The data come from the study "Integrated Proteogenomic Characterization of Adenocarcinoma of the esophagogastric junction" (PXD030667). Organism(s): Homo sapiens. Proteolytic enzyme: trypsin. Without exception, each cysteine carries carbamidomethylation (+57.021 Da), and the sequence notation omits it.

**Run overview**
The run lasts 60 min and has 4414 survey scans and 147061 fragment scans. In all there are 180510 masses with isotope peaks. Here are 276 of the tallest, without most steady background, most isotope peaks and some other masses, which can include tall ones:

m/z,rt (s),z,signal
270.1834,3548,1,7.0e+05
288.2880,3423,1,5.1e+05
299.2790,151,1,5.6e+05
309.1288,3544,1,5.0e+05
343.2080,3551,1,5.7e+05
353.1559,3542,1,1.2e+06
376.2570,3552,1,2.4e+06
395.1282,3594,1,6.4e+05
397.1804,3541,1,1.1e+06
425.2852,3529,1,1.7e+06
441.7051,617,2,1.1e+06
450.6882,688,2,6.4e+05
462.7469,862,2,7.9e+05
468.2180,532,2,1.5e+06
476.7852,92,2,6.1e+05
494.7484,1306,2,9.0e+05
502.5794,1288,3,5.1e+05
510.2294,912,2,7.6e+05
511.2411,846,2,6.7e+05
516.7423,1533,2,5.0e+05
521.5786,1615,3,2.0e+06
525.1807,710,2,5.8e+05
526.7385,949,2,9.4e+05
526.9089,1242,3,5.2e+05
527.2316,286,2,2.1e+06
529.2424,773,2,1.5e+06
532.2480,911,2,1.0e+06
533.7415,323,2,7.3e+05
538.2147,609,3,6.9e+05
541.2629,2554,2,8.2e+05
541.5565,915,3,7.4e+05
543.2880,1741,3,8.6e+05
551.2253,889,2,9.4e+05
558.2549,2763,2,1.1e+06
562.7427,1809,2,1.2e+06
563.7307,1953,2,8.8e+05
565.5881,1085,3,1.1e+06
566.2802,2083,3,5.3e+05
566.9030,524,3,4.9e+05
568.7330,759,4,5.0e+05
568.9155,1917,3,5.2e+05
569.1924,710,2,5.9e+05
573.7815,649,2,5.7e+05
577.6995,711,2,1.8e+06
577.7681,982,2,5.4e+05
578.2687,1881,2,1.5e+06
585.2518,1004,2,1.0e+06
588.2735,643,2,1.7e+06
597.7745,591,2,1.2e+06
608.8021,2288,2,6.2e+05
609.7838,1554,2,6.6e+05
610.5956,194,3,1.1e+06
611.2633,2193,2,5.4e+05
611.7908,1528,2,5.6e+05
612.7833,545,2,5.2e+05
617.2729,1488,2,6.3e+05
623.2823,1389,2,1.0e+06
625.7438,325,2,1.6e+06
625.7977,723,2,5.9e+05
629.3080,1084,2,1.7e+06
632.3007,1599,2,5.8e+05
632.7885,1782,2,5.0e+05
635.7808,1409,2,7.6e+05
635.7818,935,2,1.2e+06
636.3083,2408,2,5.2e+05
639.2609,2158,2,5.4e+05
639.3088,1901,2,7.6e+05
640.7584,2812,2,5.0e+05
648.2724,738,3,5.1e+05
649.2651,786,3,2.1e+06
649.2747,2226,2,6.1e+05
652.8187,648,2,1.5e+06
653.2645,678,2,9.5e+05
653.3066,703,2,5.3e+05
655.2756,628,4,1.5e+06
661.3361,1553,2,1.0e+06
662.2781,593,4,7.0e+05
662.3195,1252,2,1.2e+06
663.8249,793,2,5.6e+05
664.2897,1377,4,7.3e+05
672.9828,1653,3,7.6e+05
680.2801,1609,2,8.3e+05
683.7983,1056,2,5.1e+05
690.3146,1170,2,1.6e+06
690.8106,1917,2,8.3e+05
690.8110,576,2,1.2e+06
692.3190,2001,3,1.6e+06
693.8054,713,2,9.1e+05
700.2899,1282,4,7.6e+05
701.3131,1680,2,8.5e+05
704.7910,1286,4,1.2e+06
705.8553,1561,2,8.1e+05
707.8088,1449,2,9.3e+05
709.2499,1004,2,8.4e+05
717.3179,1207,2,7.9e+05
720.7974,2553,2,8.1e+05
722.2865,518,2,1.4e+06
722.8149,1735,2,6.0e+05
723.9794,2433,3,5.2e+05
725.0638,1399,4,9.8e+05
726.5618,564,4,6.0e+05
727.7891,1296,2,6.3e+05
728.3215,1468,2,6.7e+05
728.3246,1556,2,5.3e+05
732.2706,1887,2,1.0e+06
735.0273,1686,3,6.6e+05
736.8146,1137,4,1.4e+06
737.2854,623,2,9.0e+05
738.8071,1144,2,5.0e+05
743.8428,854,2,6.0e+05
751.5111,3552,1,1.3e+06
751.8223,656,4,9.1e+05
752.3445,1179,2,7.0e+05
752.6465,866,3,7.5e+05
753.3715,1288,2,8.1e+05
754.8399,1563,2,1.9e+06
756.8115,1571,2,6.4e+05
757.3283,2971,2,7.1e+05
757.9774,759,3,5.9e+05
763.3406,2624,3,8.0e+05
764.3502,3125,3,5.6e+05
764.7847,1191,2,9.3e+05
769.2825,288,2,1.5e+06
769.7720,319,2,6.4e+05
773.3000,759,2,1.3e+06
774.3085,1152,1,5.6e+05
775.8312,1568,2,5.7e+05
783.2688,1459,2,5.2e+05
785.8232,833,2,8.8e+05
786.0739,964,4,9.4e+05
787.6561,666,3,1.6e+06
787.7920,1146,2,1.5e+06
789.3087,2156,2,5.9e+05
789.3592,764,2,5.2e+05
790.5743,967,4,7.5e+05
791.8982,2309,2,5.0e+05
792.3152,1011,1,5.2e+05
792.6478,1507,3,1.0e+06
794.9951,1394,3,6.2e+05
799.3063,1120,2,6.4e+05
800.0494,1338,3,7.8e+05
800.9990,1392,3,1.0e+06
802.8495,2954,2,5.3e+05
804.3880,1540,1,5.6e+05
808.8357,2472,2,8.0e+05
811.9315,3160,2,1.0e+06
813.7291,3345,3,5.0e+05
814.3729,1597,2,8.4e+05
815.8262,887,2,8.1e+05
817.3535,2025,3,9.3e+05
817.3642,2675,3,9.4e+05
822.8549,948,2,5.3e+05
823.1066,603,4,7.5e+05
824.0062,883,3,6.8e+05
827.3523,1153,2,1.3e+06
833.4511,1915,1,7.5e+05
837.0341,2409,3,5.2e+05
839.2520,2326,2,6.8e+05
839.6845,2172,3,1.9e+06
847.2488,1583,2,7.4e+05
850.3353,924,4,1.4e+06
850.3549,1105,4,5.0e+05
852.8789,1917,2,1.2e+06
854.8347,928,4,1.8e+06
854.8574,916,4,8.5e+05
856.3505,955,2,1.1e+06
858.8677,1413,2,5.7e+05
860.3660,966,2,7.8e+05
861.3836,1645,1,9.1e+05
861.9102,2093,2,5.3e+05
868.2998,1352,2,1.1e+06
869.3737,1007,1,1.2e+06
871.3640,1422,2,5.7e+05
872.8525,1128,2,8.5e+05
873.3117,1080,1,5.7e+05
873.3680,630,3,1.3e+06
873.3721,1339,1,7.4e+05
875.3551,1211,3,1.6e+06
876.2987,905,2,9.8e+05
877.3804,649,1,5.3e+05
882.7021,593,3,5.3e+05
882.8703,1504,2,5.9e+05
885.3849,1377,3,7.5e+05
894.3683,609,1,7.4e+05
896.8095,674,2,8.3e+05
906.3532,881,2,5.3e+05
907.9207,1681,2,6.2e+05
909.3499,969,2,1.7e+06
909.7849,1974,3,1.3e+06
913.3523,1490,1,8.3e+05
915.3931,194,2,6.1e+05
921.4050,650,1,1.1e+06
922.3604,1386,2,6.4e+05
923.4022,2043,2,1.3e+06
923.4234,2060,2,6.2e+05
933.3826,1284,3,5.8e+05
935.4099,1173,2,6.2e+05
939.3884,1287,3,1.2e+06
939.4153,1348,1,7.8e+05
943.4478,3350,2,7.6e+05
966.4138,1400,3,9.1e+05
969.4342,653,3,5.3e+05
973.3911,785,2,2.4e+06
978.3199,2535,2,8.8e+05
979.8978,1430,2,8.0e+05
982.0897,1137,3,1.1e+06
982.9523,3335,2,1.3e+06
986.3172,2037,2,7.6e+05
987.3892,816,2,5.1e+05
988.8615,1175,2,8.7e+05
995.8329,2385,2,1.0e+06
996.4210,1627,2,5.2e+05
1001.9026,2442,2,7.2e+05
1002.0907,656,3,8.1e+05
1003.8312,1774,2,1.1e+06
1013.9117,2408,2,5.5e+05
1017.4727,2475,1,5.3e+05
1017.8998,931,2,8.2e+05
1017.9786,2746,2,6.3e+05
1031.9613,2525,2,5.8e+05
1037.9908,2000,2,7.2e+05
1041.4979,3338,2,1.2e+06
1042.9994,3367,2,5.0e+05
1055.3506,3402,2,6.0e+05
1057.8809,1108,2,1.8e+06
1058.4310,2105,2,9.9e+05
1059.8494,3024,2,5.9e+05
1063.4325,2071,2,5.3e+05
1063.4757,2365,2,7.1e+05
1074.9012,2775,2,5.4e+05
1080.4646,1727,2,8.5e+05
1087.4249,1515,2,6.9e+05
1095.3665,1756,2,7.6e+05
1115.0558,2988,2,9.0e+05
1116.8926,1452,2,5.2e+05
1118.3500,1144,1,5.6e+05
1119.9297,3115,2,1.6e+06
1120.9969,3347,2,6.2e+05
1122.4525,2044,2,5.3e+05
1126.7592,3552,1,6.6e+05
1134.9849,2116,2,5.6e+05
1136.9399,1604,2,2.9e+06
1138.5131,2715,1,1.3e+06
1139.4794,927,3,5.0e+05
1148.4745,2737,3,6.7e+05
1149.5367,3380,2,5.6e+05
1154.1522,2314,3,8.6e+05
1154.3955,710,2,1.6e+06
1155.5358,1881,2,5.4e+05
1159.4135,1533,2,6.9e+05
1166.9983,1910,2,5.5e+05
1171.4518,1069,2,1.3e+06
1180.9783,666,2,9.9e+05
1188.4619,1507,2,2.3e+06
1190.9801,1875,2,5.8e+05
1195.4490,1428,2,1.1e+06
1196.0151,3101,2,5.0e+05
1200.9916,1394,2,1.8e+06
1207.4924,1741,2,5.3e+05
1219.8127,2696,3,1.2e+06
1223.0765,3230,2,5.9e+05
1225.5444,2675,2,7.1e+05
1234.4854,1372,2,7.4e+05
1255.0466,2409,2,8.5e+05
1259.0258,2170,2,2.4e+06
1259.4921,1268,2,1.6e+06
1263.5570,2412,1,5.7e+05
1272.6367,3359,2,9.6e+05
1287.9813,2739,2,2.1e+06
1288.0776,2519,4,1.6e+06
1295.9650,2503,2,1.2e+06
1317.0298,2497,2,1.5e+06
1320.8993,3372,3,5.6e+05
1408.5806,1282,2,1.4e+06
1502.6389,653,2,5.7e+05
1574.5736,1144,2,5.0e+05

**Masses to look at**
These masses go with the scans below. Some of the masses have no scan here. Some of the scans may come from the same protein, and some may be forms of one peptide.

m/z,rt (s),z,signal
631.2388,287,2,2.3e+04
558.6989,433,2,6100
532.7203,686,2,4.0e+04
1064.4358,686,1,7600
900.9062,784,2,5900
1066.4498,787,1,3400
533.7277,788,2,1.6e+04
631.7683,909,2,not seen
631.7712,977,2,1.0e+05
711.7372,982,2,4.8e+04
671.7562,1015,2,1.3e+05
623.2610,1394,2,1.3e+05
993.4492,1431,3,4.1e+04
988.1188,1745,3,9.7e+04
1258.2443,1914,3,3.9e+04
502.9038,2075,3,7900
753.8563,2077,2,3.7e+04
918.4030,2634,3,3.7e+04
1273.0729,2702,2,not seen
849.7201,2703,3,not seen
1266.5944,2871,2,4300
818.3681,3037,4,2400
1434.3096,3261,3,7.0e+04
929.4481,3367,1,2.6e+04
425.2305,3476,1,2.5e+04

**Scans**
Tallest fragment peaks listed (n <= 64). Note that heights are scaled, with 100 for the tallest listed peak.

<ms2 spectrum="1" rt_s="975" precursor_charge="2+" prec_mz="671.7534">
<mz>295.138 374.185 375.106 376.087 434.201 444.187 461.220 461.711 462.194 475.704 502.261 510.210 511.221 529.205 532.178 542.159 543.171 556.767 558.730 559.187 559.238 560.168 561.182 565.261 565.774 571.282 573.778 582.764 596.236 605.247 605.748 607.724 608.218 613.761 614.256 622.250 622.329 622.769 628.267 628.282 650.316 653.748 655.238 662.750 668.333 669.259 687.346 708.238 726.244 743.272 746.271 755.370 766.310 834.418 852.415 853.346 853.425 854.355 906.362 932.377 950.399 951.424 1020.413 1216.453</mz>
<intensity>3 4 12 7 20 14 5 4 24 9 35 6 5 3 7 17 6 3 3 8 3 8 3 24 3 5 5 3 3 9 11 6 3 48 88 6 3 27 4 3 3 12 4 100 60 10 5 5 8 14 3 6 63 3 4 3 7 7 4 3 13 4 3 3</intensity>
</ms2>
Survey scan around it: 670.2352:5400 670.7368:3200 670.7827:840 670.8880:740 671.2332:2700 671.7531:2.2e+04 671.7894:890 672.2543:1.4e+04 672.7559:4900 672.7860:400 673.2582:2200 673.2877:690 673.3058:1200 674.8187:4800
Assignments: 295.138 is b3-H3PO4, 375.106 is b3-H2O, 376.087 is b3-NH3, 475.704 is y8²⁺, 502.261 is y4, 510.210 is y9-H3PO4²⁺, 558.730 is y10-H3PO4²⁺, 559.187 is b5-H2O, 560.168 is b5-NH3, 571.282 is y5-H3PO4, 607.724 is y10²⁺, 622.769 is parent-H3PO4²⁺, 662.750 is parent-H2O²⁺, 668.333 is y6-H3PO4, 669.259 is y5, 743.272 is b7-H3PO4, 755.370 is y7-H3PO4, 766.310 is y6, 852.415 is y8-H3PO4, 853.346 is y7, 932.377 is y8-H2O, 950.399 is y8
Likeliest peptide: QPS(+79.97)PSPS(+79.97)PTER, probability 0.99
Source protein: Protein PML (PML, P29590)

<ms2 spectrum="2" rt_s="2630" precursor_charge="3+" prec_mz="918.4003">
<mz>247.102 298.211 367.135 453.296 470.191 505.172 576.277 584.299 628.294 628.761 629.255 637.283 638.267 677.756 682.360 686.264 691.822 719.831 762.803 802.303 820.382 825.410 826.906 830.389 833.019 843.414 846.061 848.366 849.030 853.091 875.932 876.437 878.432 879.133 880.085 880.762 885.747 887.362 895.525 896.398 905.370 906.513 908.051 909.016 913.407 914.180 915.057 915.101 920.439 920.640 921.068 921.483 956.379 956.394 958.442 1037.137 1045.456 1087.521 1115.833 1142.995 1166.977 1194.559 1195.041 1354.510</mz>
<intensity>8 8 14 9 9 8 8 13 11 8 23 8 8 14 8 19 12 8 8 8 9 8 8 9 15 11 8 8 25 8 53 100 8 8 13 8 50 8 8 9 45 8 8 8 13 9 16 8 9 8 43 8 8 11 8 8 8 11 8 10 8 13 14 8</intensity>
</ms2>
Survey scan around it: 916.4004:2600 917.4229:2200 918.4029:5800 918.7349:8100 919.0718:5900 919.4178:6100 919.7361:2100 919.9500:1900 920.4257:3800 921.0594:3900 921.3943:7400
Assignments: 367.135 is b3, 628.761 is b11²⁺, 637.283 is b12-H3PO4²⁺, 677.756 is b12-NH3²⁺, 686.264 is b12²⁺, 825.410 is y7-H2O, 843.414 is y7, 875.932 is y15²⁺, 876.437 is y15²⁺ M+1, 885.747 is parent-H3PO4³⁺, 905.370 is b9-H3PO4, 958.442 is y8, 1045.456 is y18²⁺, 1354.510 is b12-NH3
Likeliest peptide: KAS(+79.97)PEAAST(+79.97)PRDPIDVDLPEEAER, probability 0.75; or KASPEAAS(+79.97)T(+79.97)PRDPIDVDLPEEAER, probability 0.10
These differ only in where the modification sits.
Source protein: Protein PML (PML, P29590)

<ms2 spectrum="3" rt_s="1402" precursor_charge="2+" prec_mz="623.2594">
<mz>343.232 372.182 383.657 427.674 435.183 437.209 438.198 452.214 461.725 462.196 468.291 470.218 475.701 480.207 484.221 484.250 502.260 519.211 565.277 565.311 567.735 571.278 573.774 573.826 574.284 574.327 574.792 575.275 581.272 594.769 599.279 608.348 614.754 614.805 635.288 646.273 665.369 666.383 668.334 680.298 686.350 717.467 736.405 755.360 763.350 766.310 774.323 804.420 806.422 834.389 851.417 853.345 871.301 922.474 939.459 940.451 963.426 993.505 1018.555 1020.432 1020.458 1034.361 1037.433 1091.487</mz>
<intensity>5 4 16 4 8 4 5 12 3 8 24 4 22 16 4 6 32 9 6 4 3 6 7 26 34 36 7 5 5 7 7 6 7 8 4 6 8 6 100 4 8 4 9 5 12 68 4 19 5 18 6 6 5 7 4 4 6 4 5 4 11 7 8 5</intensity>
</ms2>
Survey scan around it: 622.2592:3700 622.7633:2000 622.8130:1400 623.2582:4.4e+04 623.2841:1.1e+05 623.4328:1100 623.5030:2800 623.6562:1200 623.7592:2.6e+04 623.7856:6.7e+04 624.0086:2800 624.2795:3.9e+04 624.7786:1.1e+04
Compared with scan 1, this peptide measures about 96.99 Da lighter. Shared peaks include scan 1's y4, y6, y7 and y8²⁺.
Assignments: 383.657 is y6²⁺, 452.214 is a5, 462.196 is b5-H2O, 475.701 is y8²⁺, 480.207 is b5, 484.250 is y4-H2O, 502.260 is y4, 519.211 is y9²⁺, 567.735 is y10²⁺, 571.278 is y5-H3PO4, 574.284 is parent-H3PO4²⁺, 614.754 is parent-NH3²⁺, 646.273 is b7-H3PO4, 668.334 is y6-H3PO4, 755.360 is y7-H3PO4, 766.310 is y6, 853.345 is y7, 939.459 is y9-H3PO4, 1037.433 is y9
Likeliest peptide: (-17.03)-QPSPSPS(+79.97)PTER, probability 0.99
Source protein: Protein PML (PML, P29590)

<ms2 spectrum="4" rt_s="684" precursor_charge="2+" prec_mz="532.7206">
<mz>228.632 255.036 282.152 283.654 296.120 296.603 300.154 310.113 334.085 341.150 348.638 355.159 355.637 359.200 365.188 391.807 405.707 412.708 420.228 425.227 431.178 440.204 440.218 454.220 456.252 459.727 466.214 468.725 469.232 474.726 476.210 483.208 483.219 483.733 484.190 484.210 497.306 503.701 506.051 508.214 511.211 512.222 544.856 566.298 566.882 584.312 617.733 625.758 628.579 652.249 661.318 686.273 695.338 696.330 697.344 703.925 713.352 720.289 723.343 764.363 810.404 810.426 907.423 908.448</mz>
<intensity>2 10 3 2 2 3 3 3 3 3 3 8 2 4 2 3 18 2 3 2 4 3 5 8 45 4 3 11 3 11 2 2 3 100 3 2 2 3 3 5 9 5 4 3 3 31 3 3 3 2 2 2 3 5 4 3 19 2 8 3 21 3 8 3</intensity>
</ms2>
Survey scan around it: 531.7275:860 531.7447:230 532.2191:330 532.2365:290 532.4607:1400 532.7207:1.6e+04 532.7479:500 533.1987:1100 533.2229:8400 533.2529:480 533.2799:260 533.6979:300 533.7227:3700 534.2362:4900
Assignments: 228.632 is y4²⁺, 255.036 is b2, 283.654 is y5-H2O²⁺, 355.159 is int. PEQ, 359.200 is y3, 405.707 is y7²⁺, 440.218 is y8-H3PO4²⁺, 456.252 is y4, 483.733 is parent-H3PO4²⁺, 511.211 is b5-H3PO4, 566.298 is y5-H2O, 584.312 is y5, 695.338 is y6-H2O, 696.330 is y6-NH3, 713.352 is y6, 764.363 is b7-H3PO4, 810.404 is y7
Likeliest peptide: SS(+79.97)PEQPRPS, probability 0.90; or S(+79.97)SPEQPRPS, probability 0.05
These differ only in where the modification sits.
Source protein: Protein PML (PML, P29590)

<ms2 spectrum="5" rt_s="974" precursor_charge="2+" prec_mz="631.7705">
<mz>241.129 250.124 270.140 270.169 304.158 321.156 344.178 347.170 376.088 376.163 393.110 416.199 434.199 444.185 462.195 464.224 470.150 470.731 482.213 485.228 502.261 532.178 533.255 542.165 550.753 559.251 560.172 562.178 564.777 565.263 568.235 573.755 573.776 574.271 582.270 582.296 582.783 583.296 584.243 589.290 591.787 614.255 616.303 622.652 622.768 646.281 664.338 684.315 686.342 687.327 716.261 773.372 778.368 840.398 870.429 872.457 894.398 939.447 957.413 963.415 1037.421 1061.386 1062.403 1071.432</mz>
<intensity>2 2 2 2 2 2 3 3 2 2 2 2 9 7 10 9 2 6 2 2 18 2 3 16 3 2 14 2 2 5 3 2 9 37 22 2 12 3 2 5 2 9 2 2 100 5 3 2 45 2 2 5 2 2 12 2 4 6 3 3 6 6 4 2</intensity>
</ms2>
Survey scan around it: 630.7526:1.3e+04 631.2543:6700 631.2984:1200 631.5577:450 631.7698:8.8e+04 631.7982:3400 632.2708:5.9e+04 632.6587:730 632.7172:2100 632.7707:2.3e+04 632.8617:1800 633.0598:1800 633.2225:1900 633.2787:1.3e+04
Against scan 1, the neutral mass is about 79.97 Da lighter. Recurring here: that scan's y4. Moved by the same mass: scan 1's y5 to 589.290, y6 to 686.342, y7 to 773.372, y8 to 870.429.
Assignments: 304.158 is y2, 376.088 is b3-NH3, 393.110 is b3, 485.228 is y4-NH3, 502.261 is y4, 560.172 is b5-NH3, 582.783 is parent-H3PO4²⁺, 589.290 is y5, 622.768 is parent-H2O²⁺, 686.342 is y6, 773.372 is y7, 870.429 is y8, 939.447 is y9-H3PO4, 1037.421 is y9
Likeliest peptide: QPS(+79.97)PSPSPTER, probability 0.99
Source protein: Protein PML (PML, P29590)

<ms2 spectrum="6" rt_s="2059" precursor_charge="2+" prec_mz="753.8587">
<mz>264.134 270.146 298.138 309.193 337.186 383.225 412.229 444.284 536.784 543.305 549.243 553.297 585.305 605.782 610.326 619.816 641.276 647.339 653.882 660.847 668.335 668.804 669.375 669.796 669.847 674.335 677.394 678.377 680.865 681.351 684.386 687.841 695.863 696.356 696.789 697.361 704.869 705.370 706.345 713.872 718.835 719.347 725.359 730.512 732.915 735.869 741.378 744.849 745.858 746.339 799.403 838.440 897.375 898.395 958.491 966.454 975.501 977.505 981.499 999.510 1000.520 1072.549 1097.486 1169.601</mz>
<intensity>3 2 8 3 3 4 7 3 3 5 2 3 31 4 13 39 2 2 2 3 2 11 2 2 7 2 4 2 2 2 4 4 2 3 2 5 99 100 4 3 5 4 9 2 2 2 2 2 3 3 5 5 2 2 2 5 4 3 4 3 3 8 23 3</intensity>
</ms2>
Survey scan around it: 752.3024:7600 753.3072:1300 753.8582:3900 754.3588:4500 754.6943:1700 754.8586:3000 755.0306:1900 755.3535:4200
Assignments: 337.186 is b4-H3PO4, 536.784 is y10²⁺, 585.305 is y11²⁺, 610.326 is y6, 619.816 is y12-H3PO4²⁺, 668.804 is y12²⁺, 684.386 is b7-H3PO4, 704.869 is parent-H3PO4²⁺, 705.370 is parent-H3PO4²⁺ M+1, 725.359 is y7, 744.849 is parent-H2O²⁺, 799.403 is b8-H3PO4, 838.440 is y8, 897.375 is b8, 975.501 is y9, 1072.549 is y10, 1169.601 is y11
Likeliest peptide: AVS(+79.97)PPHLDGPPSPR, probability 0.99
Source protein: Protein PML (PML, P29590)

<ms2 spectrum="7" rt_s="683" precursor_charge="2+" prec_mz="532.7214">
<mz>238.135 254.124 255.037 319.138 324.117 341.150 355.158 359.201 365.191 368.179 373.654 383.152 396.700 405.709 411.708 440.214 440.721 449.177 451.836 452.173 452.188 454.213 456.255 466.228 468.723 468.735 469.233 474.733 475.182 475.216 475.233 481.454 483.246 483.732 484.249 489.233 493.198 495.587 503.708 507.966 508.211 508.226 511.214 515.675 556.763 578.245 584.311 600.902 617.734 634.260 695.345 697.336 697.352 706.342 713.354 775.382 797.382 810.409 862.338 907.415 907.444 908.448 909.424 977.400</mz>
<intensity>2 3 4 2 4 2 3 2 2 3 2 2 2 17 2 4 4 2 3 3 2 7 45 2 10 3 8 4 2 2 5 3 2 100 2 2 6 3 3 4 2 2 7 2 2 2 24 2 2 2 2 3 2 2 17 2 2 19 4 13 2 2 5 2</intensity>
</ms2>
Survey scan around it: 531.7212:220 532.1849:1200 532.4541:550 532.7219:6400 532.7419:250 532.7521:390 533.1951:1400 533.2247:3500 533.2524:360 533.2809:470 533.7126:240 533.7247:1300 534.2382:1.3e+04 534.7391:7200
The same precursor as scan 4 and at about the same time. The peaks in common include that scan's b2, y3, y4, y5, y6, y7 and y7²⁺.
Assignments: 255.037 is b2, 355.158 is int. PEQ, 359.201 is y3, 383.152 is b4-H3PO4, 396.700 is y7-H2O²⁺, 405.709 is y7²⁺, 440.214 is y8-H3PO4²⁺, 456.255 is y4, 483.732 is parent-H3PO4²⁺, 511.214 is b5-H3PO4, 584.311 is y5, 695.345 is y6-H2O, 713.354 is y6, 810.409 is y7, 862.338 is b7, 977.400 is y8
Likeliest peptide: SS(+79.97)PEQPRPS, probability 0.95; or S(+79.97)SPEQPRPS, probability 0.05
These differ only in where the modification sits.
Source protein: Protein PML (PML, P29590)

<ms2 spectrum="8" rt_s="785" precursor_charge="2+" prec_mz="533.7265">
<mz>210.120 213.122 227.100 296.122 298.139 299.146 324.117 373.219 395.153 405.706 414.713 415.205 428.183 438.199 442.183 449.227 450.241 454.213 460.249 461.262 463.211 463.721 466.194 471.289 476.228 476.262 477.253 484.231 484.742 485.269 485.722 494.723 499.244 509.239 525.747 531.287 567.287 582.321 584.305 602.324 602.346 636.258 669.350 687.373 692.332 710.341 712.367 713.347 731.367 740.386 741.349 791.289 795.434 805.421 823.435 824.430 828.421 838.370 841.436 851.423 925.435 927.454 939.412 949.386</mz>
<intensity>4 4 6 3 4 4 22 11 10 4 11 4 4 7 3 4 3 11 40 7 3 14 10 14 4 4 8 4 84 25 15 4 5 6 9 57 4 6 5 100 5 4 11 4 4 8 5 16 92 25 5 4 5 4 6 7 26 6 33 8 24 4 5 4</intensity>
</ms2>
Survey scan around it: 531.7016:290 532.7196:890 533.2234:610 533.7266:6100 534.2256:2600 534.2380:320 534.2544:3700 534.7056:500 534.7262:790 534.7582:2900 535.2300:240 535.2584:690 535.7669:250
Assignments: 227.100 is int. PE, 298.139 is int. PEA, 373.219 is y3, 405.706 is y8-H2O²⁺, 414.713 is y8²⁺, 438.199 is b5-H3PO4, 449.227 is y9-H3PO4²⁺, 460.249 is y4, 484.742 is parent-H3PO4²⁺, 509.239 is b6-H3PO4, 531.287 is y5, 602.324 is y6, 731.367 is y7, 828.421 is y8
Likeliest peptide: AS(+79.97)PEAASTPR, probability 0.99
Source protein: Protein PML (PML, P29590)

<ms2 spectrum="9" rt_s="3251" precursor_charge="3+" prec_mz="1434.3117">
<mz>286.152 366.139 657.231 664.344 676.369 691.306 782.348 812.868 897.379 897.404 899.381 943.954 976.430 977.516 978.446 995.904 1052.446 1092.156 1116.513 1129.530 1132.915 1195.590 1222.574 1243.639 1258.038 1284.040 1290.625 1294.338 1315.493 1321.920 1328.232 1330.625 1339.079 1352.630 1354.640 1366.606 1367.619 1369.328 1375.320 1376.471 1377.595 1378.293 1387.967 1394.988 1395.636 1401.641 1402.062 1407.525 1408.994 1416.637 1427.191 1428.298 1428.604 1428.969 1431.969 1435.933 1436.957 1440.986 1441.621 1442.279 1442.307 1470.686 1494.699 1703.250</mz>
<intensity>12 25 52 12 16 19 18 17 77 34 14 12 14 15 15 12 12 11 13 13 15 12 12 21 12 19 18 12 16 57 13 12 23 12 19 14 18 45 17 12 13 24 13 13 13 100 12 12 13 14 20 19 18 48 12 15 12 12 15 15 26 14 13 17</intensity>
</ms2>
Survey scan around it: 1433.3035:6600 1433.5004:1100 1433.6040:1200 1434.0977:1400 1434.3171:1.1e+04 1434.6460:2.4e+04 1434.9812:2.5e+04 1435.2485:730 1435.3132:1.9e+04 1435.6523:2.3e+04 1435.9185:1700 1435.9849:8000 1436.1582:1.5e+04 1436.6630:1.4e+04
Assignments: no assignments
Likeliest peptide: no confident match

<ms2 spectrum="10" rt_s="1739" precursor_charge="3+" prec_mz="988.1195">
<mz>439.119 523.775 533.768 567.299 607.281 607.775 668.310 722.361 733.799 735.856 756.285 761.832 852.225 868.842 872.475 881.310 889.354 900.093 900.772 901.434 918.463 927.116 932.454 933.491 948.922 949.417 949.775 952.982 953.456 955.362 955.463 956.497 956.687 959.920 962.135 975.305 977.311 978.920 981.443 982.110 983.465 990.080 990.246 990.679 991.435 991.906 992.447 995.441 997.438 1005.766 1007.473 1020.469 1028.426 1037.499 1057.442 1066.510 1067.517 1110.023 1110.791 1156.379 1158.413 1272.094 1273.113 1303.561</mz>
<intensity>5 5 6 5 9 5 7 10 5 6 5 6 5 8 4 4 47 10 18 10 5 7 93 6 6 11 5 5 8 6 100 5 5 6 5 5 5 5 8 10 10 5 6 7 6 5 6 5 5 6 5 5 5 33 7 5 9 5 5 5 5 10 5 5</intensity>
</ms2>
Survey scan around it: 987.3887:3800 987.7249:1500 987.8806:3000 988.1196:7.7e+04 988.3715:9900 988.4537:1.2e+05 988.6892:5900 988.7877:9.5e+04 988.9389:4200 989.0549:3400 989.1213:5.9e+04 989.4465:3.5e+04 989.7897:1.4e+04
Assignments: 607.281 is b10²⁺, 889.354 is b7, 932.454 is y25³⁺, 948.922 is b16²⁺, 949.417 is b16²⁺ M+1, 953.456 is y17²⁺, 955.463 is parent-H3PO4³⁺, 982.110 is parent-H2O³⁺, 997.438 is b17²⁺, 1037.499 is y19²⁺, 1057.442 is b9, 1066.510 is y10, 1110.023 is b20-H3PO4²⁺
Likeliest peptide: S(+79.97)PRPQQDPARPQEPTMPPPETPSEGR, probability 0.60
Source protein: Protein PML (PML, P29590), if the peptide is right

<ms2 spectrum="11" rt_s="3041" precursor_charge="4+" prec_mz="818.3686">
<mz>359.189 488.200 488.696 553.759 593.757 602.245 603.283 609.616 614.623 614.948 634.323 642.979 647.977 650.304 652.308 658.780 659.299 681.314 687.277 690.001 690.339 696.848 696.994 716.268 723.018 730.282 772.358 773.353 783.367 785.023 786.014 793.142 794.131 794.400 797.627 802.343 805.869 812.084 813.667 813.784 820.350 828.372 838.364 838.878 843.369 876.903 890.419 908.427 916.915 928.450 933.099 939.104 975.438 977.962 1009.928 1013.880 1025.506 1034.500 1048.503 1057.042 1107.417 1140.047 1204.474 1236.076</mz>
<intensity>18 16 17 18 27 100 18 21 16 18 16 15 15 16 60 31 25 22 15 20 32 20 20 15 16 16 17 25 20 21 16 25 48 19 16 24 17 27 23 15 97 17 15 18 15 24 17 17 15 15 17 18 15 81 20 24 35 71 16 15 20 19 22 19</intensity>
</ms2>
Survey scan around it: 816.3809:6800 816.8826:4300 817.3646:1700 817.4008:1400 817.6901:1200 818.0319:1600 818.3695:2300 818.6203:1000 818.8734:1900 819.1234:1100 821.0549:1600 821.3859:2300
Assignments: 488.200 is y8²⁺, 602.245 is y10²⁺, 614.623 is b16³⁺, 652.308 is b17³⁺, 658.780 is y11²⁺, 687.277 is y5, 690.001 is b18³⁺, 690.339 is b18³⁺ M+1, 773.353 is b13²⁺, 828.372 is b14-H2O²⁺, 876.903 is b15-H2O²⁺, 928.450 is y24³⁺, 977.962 is b17²⁺, 1025.506 is b18-H2O²⁺, 1034.500 is b18²⁺, 1140.047 is b20-NH3²⁺
Likeliest peptide: ENDEDDVHQRPLPQPALLPMSSNT(+79.97)FPSR, probability 0.35; or ENDEDDVHQRPLPQPALLPMSSNTFPS(+79.97)R, probability 0.35; or ENDEDDVHQRPLPQPALLPMSS(+79.97)NTFPSR, probability 0.10; or ENDEDDVHQRPLPQPALLPMS(+79.97)SNTFPSR, probability 0.05
These differ only in where the modification sits.
Source protein: Lymphocyte cytosolic protein 2 (LCP2, Q13094)

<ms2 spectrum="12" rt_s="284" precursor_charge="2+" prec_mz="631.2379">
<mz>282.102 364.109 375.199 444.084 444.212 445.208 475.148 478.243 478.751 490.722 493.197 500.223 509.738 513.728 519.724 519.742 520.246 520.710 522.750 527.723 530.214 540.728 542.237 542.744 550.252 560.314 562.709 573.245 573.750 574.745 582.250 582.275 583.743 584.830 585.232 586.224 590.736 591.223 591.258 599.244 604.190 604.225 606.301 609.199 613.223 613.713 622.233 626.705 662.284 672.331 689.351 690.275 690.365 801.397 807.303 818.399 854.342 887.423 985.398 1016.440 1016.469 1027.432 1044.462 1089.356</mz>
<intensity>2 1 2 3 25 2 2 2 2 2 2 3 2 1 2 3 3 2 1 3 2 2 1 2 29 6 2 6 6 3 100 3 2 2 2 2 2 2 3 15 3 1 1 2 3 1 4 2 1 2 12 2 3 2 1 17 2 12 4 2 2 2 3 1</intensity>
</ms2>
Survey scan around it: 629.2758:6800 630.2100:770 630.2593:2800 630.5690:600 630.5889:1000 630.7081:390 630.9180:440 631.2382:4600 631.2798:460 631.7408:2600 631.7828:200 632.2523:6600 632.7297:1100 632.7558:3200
Assignments: 375.199 is y3, 444.084 is b3, 444.212 is y8-H3PO4²⁺, 475.148 is b4-H3PO4, 493.197 is y8²⁺, 560.314 is y5, 582.250 is parent-H3PO4²⁺, 599.244 is parent-CH4SO²⁺, 604.190 is b5-H3PO4, 622.233 is parent-H2O²⁺, 672.331 is y6-NH3, 689.351 is y6, 818.399 is y7, 887.423 is y8-H3PO4, 985.398 is y8, 1016.469 is y9-H3PO4
Likeliest peptide: M(+15.99)ES(+79.97)EEGKEAR, probability 0.99
Source protein: Protein PML (PML, P29590)

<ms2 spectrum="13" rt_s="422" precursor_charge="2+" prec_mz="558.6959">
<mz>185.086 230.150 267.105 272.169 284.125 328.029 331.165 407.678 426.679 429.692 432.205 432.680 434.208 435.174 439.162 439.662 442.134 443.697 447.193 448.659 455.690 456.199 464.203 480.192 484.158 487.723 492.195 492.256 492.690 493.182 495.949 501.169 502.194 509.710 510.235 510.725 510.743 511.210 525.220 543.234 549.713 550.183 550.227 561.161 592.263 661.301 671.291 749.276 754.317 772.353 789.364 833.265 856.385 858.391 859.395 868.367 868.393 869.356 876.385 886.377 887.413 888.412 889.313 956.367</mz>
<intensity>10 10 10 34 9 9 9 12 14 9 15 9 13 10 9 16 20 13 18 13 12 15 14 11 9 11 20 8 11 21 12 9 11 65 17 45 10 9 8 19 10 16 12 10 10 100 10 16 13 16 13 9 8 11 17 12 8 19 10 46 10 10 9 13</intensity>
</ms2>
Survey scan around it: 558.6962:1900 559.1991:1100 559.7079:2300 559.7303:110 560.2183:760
Assignments: 272.169 is y2, 429.692 is y7-H3PO4²⁺, 432.205 is y3, 509.710 is parent-H3PO4²⁺, 543.234 is y4-NH3, 550.183 is parent-NH3²⁺, 661.301 is y5, 772.353 is y6-NH3, 789.364 is y6, 858.391 is y7-H3PO4, 956.367 is y7
Likeliest peptide: CS(+79.97)QTQCPR, probability 0.98
Source protein: Protein PML (PML, P29590)

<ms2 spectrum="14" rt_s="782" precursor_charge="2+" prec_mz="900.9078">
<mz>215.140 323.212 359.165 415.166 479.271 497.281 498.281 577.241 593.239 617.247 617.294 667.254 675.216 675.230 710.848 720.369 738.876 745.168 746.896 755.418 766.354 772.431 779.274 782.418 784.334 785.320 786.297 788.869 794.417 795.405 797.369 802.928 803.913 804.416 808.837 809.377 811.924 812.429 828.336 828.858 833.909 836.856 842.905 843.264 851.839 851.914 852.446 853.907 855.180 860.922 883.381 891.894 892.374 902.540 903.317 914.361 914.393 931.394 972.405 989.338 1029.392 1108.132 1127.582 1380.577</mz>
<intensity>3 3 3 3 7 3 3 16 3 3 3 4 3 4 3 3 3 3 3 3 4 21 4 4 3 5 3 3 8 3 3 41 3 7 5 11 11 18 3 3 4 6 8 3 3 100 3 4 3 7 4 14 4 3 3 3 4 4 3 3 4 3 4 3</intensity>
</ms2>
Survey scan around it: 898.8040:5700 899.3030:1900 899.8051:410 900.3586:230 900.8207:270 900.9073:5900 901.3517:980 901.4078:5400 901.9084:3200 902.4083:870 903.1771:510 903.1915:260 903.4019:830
Assignments: 479.271 is int. QPRP, 577.241 is b5-H3PO4, 675.230 is b5, 755.418 is y7-NH3, 772.431 is y7, 784.334 is b13²⁺, 808.837 is y13²⁺, 851.914 is parent-H3PO4²⁺, 891.894 is parent-H2O²⁺, 931.394 is b8-H3PO4, 1029.392 is b8
Likeliest peptide: LARS(+79.97)S(+79.97)PEQPRPSTSK, probability 0.90
Source protein: Protein PML (PML, P29590)

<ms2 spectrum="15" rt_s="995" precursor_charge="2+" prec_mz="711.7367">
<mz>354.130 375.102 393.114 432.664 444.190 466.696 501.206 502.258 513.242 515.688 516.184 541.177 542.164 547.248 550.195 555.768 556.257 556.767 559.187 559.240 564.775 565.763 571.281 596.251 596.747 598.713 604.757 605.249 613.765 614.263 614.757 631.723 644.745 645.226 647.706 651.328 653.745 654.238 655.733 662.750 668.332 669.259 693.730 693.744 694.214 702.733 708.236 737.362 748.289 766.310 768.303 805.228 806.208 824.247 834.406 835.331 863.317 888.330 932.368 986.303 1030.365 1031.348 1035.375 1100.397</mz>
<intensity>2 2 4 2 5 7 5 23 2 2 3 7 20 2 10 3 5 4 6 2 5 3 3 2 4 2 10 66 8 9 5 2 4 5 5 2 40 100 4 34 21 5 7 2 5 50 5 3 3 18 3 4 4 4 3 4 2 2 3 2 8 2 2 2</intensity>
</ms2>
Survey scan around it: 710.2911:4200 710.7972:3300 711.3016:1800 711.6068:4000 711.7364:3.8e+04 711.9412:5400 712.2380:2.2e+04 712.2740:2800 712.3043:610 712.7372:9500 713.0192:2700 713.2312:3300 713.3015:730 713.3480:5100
Against scan 1, this peptide measures about 79.97 Da heavier. Recurring here: that scan's y4, y5 and y6. Moved by the same mass, divided by the ion's charge: that scan's y8 to 1030.365, y8²⁺ to 515.688, y10²⁺ to 647.706.
Assignments: 375.102 is b3-H2O, 393.114 is b3, 466.696 is y8-H3PO4²⁺, 502.258 is y4, 515.688 is y8²⁺, 550.195 is y9-H3PO4²⁺, 559.187 is b5-H3PO4, 571.281 is y5-H3PO4, 598.713 is y10-H3PO4²⁺, 647.706 is y10²⁺, 662.750 is parent-H3PO4²⁺, 668.332 is y6-H3PO4, 669.259 is y5, 702.733 is parent-H2O²⁺, 748.289 is y6-H2O, 766.310 is y6, 835.331 is y7-H3PO4, 1030.365 is y8
Likeliest peptide: QPS(+79.97)PS(+79.97)PS(+79.97)PTER, probability 0.99
Source protein: Protein PML (PML, P29590)

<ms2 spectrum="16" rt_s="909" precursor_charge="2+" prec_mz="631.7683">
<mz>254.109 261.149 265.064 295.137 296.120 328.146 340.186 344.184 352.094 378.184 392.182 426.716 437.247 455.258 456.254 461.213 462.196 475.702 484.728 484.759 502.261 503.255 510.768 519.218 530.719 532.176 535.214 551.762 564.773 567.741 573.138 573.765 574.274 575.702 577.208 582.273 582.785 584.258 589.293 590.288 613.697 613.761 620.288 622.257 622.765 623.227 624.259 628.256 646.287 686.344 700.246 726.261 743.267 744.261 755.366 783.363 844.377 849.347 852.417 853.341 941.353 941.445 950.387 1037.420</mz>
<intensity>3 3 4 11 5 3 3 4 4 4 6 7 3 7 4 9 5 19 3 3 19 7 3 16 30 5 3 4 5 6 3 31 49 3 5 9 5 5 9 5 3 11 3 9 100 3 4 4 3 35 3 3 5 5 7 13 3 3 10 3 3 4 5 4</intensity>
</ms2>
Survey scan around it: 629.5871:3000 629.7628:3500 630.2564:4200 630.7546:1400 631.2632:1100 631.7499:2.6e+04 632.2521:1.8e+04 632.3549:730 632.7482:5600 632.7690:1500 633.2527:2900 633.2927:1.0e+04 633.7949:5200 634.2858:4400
The same precursor as scan 5. A modification may sit on another residue here, which would move the fragments between the two sites. Shared peaks include that scan's y4, y5, y6 and y9.
Assignments: 295.137 is b3-H2O, 296.120 is b3-NH3, 378.184 is y7-H3PO4²⁺, 426.716 is y8-H3PO4²⁺, 475.702 is y8²⁺, 502.261 is y4, 519.218 is y9²⁺, 567.741 is y10²⁺, 577.208 is b5, 582.785 is parent-H3PO4²⁺, 589.293 is y5, 622.765 is parent-H2O²⁺, 686.344 is y6, 743.267 is b7-H2O, 744.261 is b7-NH3, 755.366 is y7-H3PO4, 852.417 is y8-H3PO4, 853.341 is y7, 950.387 is y8, 1037.420 is y9
Likeliest peptide: QPSPS(+79.97)PSPTER, probability 0.99
Source protein: Protein PML (PML, P29590)

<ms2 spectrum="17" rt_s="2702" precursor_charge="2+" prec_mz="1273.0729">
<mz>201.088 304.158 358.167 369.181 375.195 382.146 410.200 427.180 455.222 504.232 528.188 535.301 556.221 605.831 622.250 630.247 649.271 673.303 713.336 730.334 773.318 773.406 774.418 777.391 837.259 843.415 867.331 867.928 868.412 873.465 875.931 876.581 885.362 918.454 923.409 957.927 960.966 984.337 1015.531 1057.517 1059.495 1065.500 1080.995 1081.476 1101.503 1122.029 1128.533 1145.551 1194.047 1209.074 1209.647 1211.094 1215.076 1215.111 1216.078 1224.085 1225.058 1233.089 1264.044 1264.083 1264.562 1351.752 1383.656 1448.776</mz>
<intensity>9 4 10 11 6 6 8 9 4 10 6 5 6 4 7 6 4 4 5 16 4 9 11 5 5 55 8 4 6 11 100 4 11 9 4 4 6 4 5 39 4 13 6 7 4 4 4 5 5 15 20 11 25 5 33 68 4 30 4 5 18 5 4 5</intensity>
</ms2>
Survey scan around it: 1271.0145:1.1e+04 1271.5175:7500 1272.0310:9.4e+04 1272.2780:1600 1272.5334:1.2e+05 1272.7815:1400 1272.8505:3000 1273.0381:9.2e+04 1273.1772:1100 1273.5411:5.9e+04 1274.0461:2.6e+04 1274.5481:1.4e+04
Assignments: 201.088 is int. EA, 304.158 is y2, 358.167 is y3-NH3, 375.195 is y3, 427.180 is int. PEEA, 504.232 is y4, 556.221 is int. PEEAE, 622.250 is b12-NH3²⁺, 730.334 is y6, 843.415 is y7, 875.931 is y15²⁺, 957.927 is y16-NH3²⁺, 960.966 is y17-H3PO4²⁺, 1057.517 is y9, 1065.500 is b11-H3PO4, 1080.995 is y19²⁺, 1194.047 is y21²⁺, 1224.085 is parent-H3PO4²⁺, 1264.083 is parent-H2O²⁺, 1264.562 is parent-NH3²⁺
Likeliest peptide: ASPEAAST(+79.97)PRDPIDVDLPEEAER, probability 0.85; or ASPEAAS(+79.97)TPRDPIDVDLPEEAER, probability 0.10; or AS(+79.97)PEAASTPRDPIDVDLPEEAER, probability 0.05
These differ only in where the modification sits.
Source protein: Protein PML (PML, P29590)

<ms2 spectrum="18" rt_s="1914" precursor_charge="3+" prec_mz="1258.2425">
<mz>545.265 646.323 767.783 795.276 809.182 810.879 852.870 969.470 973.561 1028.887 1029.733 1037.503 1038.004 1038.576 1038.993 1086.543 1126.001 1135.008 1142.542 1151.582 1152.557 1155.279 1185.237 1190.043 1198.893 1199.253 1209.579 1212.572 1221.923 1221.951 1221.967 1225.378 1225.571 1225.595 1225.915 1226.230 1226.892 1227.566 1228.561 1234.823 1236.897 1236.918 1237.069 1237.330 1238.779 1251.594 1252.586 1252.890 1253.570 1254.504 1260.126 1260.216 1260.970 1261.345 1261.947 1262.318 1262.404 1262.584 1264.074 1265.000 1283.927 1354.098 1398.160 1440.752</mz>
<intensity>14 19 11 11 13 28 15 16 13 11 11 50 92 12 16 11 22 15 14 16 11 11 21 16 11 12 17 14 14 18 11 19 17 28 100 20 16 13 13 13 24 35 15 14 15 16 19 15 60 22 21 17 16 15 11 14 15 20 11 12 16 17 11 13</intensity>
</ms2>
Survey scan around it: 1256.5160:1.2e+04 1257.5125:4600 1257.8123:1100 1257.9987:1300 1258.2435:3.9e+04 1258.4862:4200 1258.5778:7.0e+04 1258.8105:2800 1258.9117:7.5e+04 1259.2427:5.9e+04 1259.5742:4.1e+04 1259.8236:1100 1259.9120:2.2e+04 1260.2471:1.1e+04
Assignments: 545.265 is y5, 646.323 is y6, 969.470 is y9, 1037.503 is y19²⁺, 1038.004 is y19²⁺ M+1, 1225.595 is parent-H3PO4³⁺, 1252.586 is parent-NH3³⁺, 1262.584 is y23-H2O²⁺, 1354.098 is b23²⁺, 1398.160 is y25²⁺
Likeliest peptide: (+42.01)-M(+15.99)EPAPARS(+79.97)PRPQQDPARPQEPTMPPPETPSEGR, probability 0.60
Source protein: Protein PML (PML, P29590), if the peptide is right

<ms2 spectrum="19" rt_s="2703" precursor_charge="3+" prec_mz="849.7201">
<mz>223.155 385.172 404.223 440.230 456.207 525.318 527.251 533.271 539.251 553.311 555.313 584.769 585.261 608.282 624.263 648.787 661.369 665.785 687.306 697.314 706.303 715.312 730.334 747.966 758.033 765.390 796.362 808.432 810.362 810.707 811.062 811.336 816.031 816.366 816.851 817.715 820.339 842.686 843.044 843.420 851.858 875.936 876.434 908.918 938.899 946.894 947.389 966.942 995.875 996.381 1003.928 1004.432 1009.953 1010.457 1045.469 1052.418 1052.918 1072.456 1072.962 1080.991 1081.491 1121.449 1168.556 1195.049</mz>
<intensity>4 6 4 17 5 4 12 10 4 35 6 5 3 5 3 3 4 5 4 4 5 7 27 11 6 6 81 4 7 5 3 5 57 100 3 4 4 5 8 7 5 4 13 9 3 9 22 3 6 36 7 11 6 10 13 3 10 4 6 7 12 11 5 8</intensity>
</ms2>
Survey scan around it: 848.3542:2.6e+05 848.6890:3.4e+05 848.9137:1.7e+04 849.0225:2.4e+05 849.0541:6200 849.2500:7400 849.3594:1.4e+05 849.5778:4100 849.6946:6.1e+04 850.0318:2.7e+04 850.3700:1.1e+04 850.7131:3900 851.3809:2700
Assignments: 385.172 is b4, 456.207 is b5, 527.251 is b6, 687.306 is b13²⁺, 697.314 is b8-H3PO4, 730.334 is y6, 796.362 is y21³⁺, 843.044 is parent-H2O³⁺, 843.420 is y7, 851.858 is b16²⁺, 875.936 is y15²⁺, 876.434 is y15²⁺ M+1, 1009.953 is y17²⁺, 1010.457 is y17²⁺ M+1, 1045.469 is y18²⁺, 1080.991 is y19²⁺, 1081.491 is y19²⁺ M+1
Likeliest peptide: ASPEAAST(+79.97)PRDPIDVDLPEEAER with an M+2 precursor, probability 0.55; or ASPEAAS(+79.97)TPRDPIDVDLPEEAER with an M+2 precursor, probability 0.25
These differ only in where the modification sits.
Source protein: Protein PML (PML, P29590), if the peptide is right

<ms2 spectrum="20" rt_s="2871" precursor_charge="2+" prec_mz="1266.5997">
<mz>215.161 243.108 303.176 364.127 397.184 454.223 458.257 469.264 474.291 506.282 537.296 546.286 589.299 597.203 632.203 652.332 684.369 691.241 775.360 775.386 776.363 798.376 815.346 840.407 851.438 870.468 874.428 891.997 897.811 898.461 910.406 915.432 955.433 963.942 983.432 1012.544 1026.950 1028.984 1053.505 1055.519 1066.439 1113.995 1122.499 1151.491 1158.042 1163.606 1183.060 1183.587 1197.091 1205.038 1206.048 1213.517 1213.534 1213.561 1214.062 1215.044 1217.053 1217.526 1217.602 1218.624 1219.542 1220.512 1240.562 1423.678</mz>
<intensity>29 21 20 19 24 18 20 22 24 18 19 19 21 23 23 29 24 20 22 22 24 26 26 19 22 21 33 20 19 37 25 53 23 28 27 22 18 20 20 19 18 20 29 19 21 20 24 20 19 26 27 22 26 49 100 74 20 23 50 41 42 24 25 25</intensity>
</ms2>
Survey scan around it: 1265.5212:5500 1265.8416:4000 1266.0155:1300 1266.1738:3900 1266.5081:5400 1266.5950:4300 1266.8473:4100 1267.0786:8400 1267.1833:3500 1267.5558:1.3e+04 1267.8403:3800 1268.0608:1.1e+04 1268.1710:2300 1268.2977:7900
Assignments: 303.176 is y3, 364.127 is b3, 652.332 is b7-H3PO4, 775.360 is y9, 874.428 is y10, 898.461 is b9-H3PO4, 1217.602 is parent-H3PO4²⁺, 1423.678 is y15
Likeliest peptide: S(+79.97)PVIGSEVFLPNSNHVASGAGEAGR, probability 0.90
Source protein: a variant or close relative of Protein PML (PML, P29590)

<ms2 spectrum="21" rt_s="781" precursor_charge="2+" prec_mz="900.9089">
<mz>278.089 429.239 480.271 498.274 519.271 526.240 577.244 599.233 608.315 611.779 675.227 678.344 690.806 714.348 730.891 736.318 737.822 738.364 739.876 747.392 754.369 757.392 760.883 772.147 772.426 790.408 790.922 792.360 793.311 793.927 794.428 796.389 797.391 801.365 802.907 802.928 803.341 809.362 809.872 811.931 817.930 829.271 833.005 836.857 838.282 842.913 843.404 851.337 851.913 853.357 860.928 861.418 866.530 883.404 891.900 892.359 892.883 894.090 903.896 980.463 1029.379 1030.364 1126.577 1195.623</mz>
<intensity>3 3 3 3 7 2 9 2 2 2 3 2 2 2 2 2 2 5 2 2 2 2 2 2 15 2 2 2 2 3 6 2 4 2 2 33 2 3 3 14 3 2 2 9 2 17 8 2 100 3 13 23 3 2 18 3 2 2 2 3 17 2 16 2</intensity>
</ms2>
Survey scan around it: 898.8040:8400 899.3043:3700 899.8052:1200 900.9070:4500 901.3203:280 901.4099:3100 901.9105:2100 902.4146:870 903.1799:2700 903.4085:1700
Same precursor as scan 14 and at about the same time. Recurring here: scan 14's b5, b8 and y7.
Assignments: 519.271 is y5, 577.244 is b5-H3PO4, 608.315 is int. PEQPR, 675.227 is b5, 772.426 is y7, 803.341 is b7-H3PO4, 851.913 is parent-H3PO4²⁺, 891.900 is parent-H2O²⁺, 1029.379 is b8, 1126.577 is y10, 1195.623 is y11-H3PO4
Likeliest peptide: LARS(+79.97)S(+79.97)PEQPRPSTSK, probability 0.90
Source protein: Protein PML (PML, P29590)

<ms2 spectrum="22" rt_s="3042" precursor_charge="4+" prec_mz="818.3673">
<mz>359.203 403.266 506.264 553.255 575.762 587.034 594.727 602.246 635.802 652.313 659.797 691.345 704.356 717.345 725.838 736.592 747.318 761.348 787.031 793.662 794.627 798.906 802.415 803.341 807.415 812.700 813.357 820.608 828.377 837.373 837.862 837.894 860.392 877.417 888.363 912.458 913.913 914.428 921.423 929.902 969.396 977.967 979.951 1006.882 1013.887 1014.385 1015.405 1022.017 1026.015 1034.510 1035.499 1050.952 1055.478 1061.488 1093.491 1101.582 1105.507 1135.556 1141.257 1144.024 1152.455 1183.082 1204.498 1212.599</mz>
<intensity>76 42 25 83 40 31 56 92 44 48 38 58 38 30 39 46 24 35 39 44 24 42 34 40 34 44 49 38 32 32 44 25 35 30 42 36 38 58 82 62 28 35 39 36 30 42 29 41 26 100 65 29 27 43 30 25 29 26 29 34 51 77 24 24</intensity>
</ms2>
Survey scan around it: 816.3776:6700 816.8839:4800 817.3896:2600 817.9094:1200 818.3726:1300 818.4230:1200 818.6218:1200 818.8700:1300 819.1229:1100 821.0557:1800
Assignments: 359.203 is y3, 553.255 is y10-H3PO4²⁺, 602.246 is y10²⁺, 652.313 is b17³⁺, 828.377 is b14-H2O²⁺, 837.373 is b14²⁺, 877.417 is y8-H3PO4, 888.363 is y7, 921.423 is b16²⁺, 977.967 is b17²⁺, 1034.510 is b18²⁺, 1105.507 is y10-H3PO4
Likeliest peptide: ENDEDDVHQRPLPQPALLPMSS(+79.97)NTFPSR, probability 0.50; or ENDEDDVHQRPLPQPALLPMSSNT(+79.97)FPSR, probability 0.35
These differ only in where the modification sits.
Source protein: Lymphocyte cytosolic protein 2 (LCP2, Q13094)

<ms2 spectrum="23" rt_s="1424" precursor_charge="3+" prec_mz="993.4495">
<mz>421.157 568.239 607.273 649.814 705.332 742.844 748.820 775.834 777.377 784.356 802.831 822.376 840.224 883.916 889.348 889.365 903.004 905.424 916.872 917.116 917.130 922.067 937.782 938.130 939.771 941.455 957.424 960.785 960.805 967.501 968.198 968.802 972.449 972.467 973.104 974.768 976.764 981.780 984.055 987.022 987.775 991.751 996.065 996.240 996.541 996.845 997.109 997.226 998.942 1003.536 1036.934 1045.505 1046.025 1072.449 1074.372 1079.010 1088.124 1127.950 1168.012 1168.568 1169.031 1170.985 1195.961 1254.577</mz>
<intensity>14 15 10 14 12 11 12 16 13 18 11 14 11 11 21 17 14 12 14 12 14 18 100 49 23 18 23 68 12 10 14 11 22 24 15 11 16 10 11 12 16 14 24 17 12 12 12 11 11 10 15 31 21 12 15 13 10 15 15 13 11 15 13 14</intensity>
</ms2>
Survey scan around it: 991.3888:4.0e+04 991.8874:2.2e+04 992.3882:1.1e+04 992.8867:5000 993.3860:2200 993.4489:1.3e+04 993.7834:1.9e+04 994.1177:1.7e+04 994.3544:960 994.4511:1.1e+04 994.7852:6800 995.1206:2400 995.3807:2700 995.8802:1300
Assignments: 421.157 is b3, 607.273 is b10²⁺, 775.834 is b13-NH3²⁺, 784.356 is b13²⁺, 889.365 is b7, 960.785 is parent-H3PO4³⁺, 987.775 is parent-NH3³⁺, 1045.505 is y19²⁺, 1168.568 is b21-H3PO4²⁺
Likeliest peptide: S(+79.97)PRPQQDPARPQEPTM(+15.99)PPPETPSEGR, probability 0.60
Source protein: Protein PML (PML, P29590), if the peptide is right

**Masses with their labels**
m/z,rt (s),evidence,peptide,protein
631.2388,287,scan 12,M(+15.99)ES(+79.97)EEGKEAR,PML
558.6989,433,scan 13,CS(+79.97)QTQCPR,PML
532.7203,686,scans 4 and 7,SS(+79.97)PEQPRPS (site uncertain),PML
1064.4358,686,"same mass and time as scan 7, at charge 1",SS(+79.97)PEQPRPS (site uncertain),PML
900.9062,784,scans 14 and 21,LARS(+79.97)S(+79.97)PEQPRPSTSK,PML
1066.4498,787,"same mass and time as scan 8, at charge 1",AS(+79.97)PEAASTPR,PML
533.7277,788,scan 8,AS(+79.97)PEAASTPR,PML
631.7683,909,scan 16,QPSPS(+79.97)PSPTER,PML
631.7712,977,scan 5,QPS(+79.97)PSPSPTER,PML
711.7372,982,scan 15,QPS(+79.97)PS(+79.97)PS(+79.97)PTER,PML
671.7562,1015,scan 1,QPS(+79.97)PSPS(+79.97)PTER,PML
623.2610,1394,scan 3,(-17.03)-QPSPSPS(+79.97)PTER,PML
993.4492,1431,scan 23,S(+79.97)PRPQQDPARPQEPTM(+15.99)PPPETPSEGR (uncertain),"PML, if the peptide is right"
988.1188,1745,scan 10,S(+79.97)PRPQQDPARPQEPTMPPPETPSEGR (uncertain),"PML, if the peptide is right"
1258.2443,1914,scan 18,(+42.01)-M(+15.99)EPAPARS(+79.97)PRPQQDPARPQEPTMPPPETPSEGR (uncertain),"PML, if the peptide is right"
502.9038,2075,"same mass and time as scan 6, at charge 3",AVS(+79.97)PPHLDGPPSPR,PML
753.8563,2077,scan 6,AVS(+79.97)PPHLDGPPSPR,PML
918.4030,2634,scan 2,KAS(+79.97)PEAAST(+79.97)PRDPIDVDLPEEAER (site uncertain),PML
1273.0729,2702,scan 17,ASPEAAST(+79.97)PRDPIDVDLPEEAER (site uncertain),PML
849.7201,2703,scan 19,ASPEAAST(+79.97)PRDPIDVDLPEEAER with an M+2 precursor (uncertain),"PML, if the peptide is right"
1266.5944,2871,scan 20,S(+79.97)PVIGSEVFLPNSNHVASGAGEAGR,a variant or close relative of PML
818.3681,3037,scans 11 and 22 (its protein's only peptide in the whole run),ENDEDDVHQRPLPQPALLPMSS(+79.97)NTFPSR (site uncertain),LCP2 (rests on one peptide)
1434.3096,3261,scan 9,no label,-
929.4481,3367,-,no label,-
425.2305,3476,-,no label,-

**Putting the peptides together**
- Scans 1, 2, 3, 4, 5, 6, 7, 8, 12, 13, 14, 15, 16, 17, 20 and 21: 10 peptides of Protein PML (PML, P29590) or of its close relatives. Scans 10, 18, 19 and 23 may belong here too.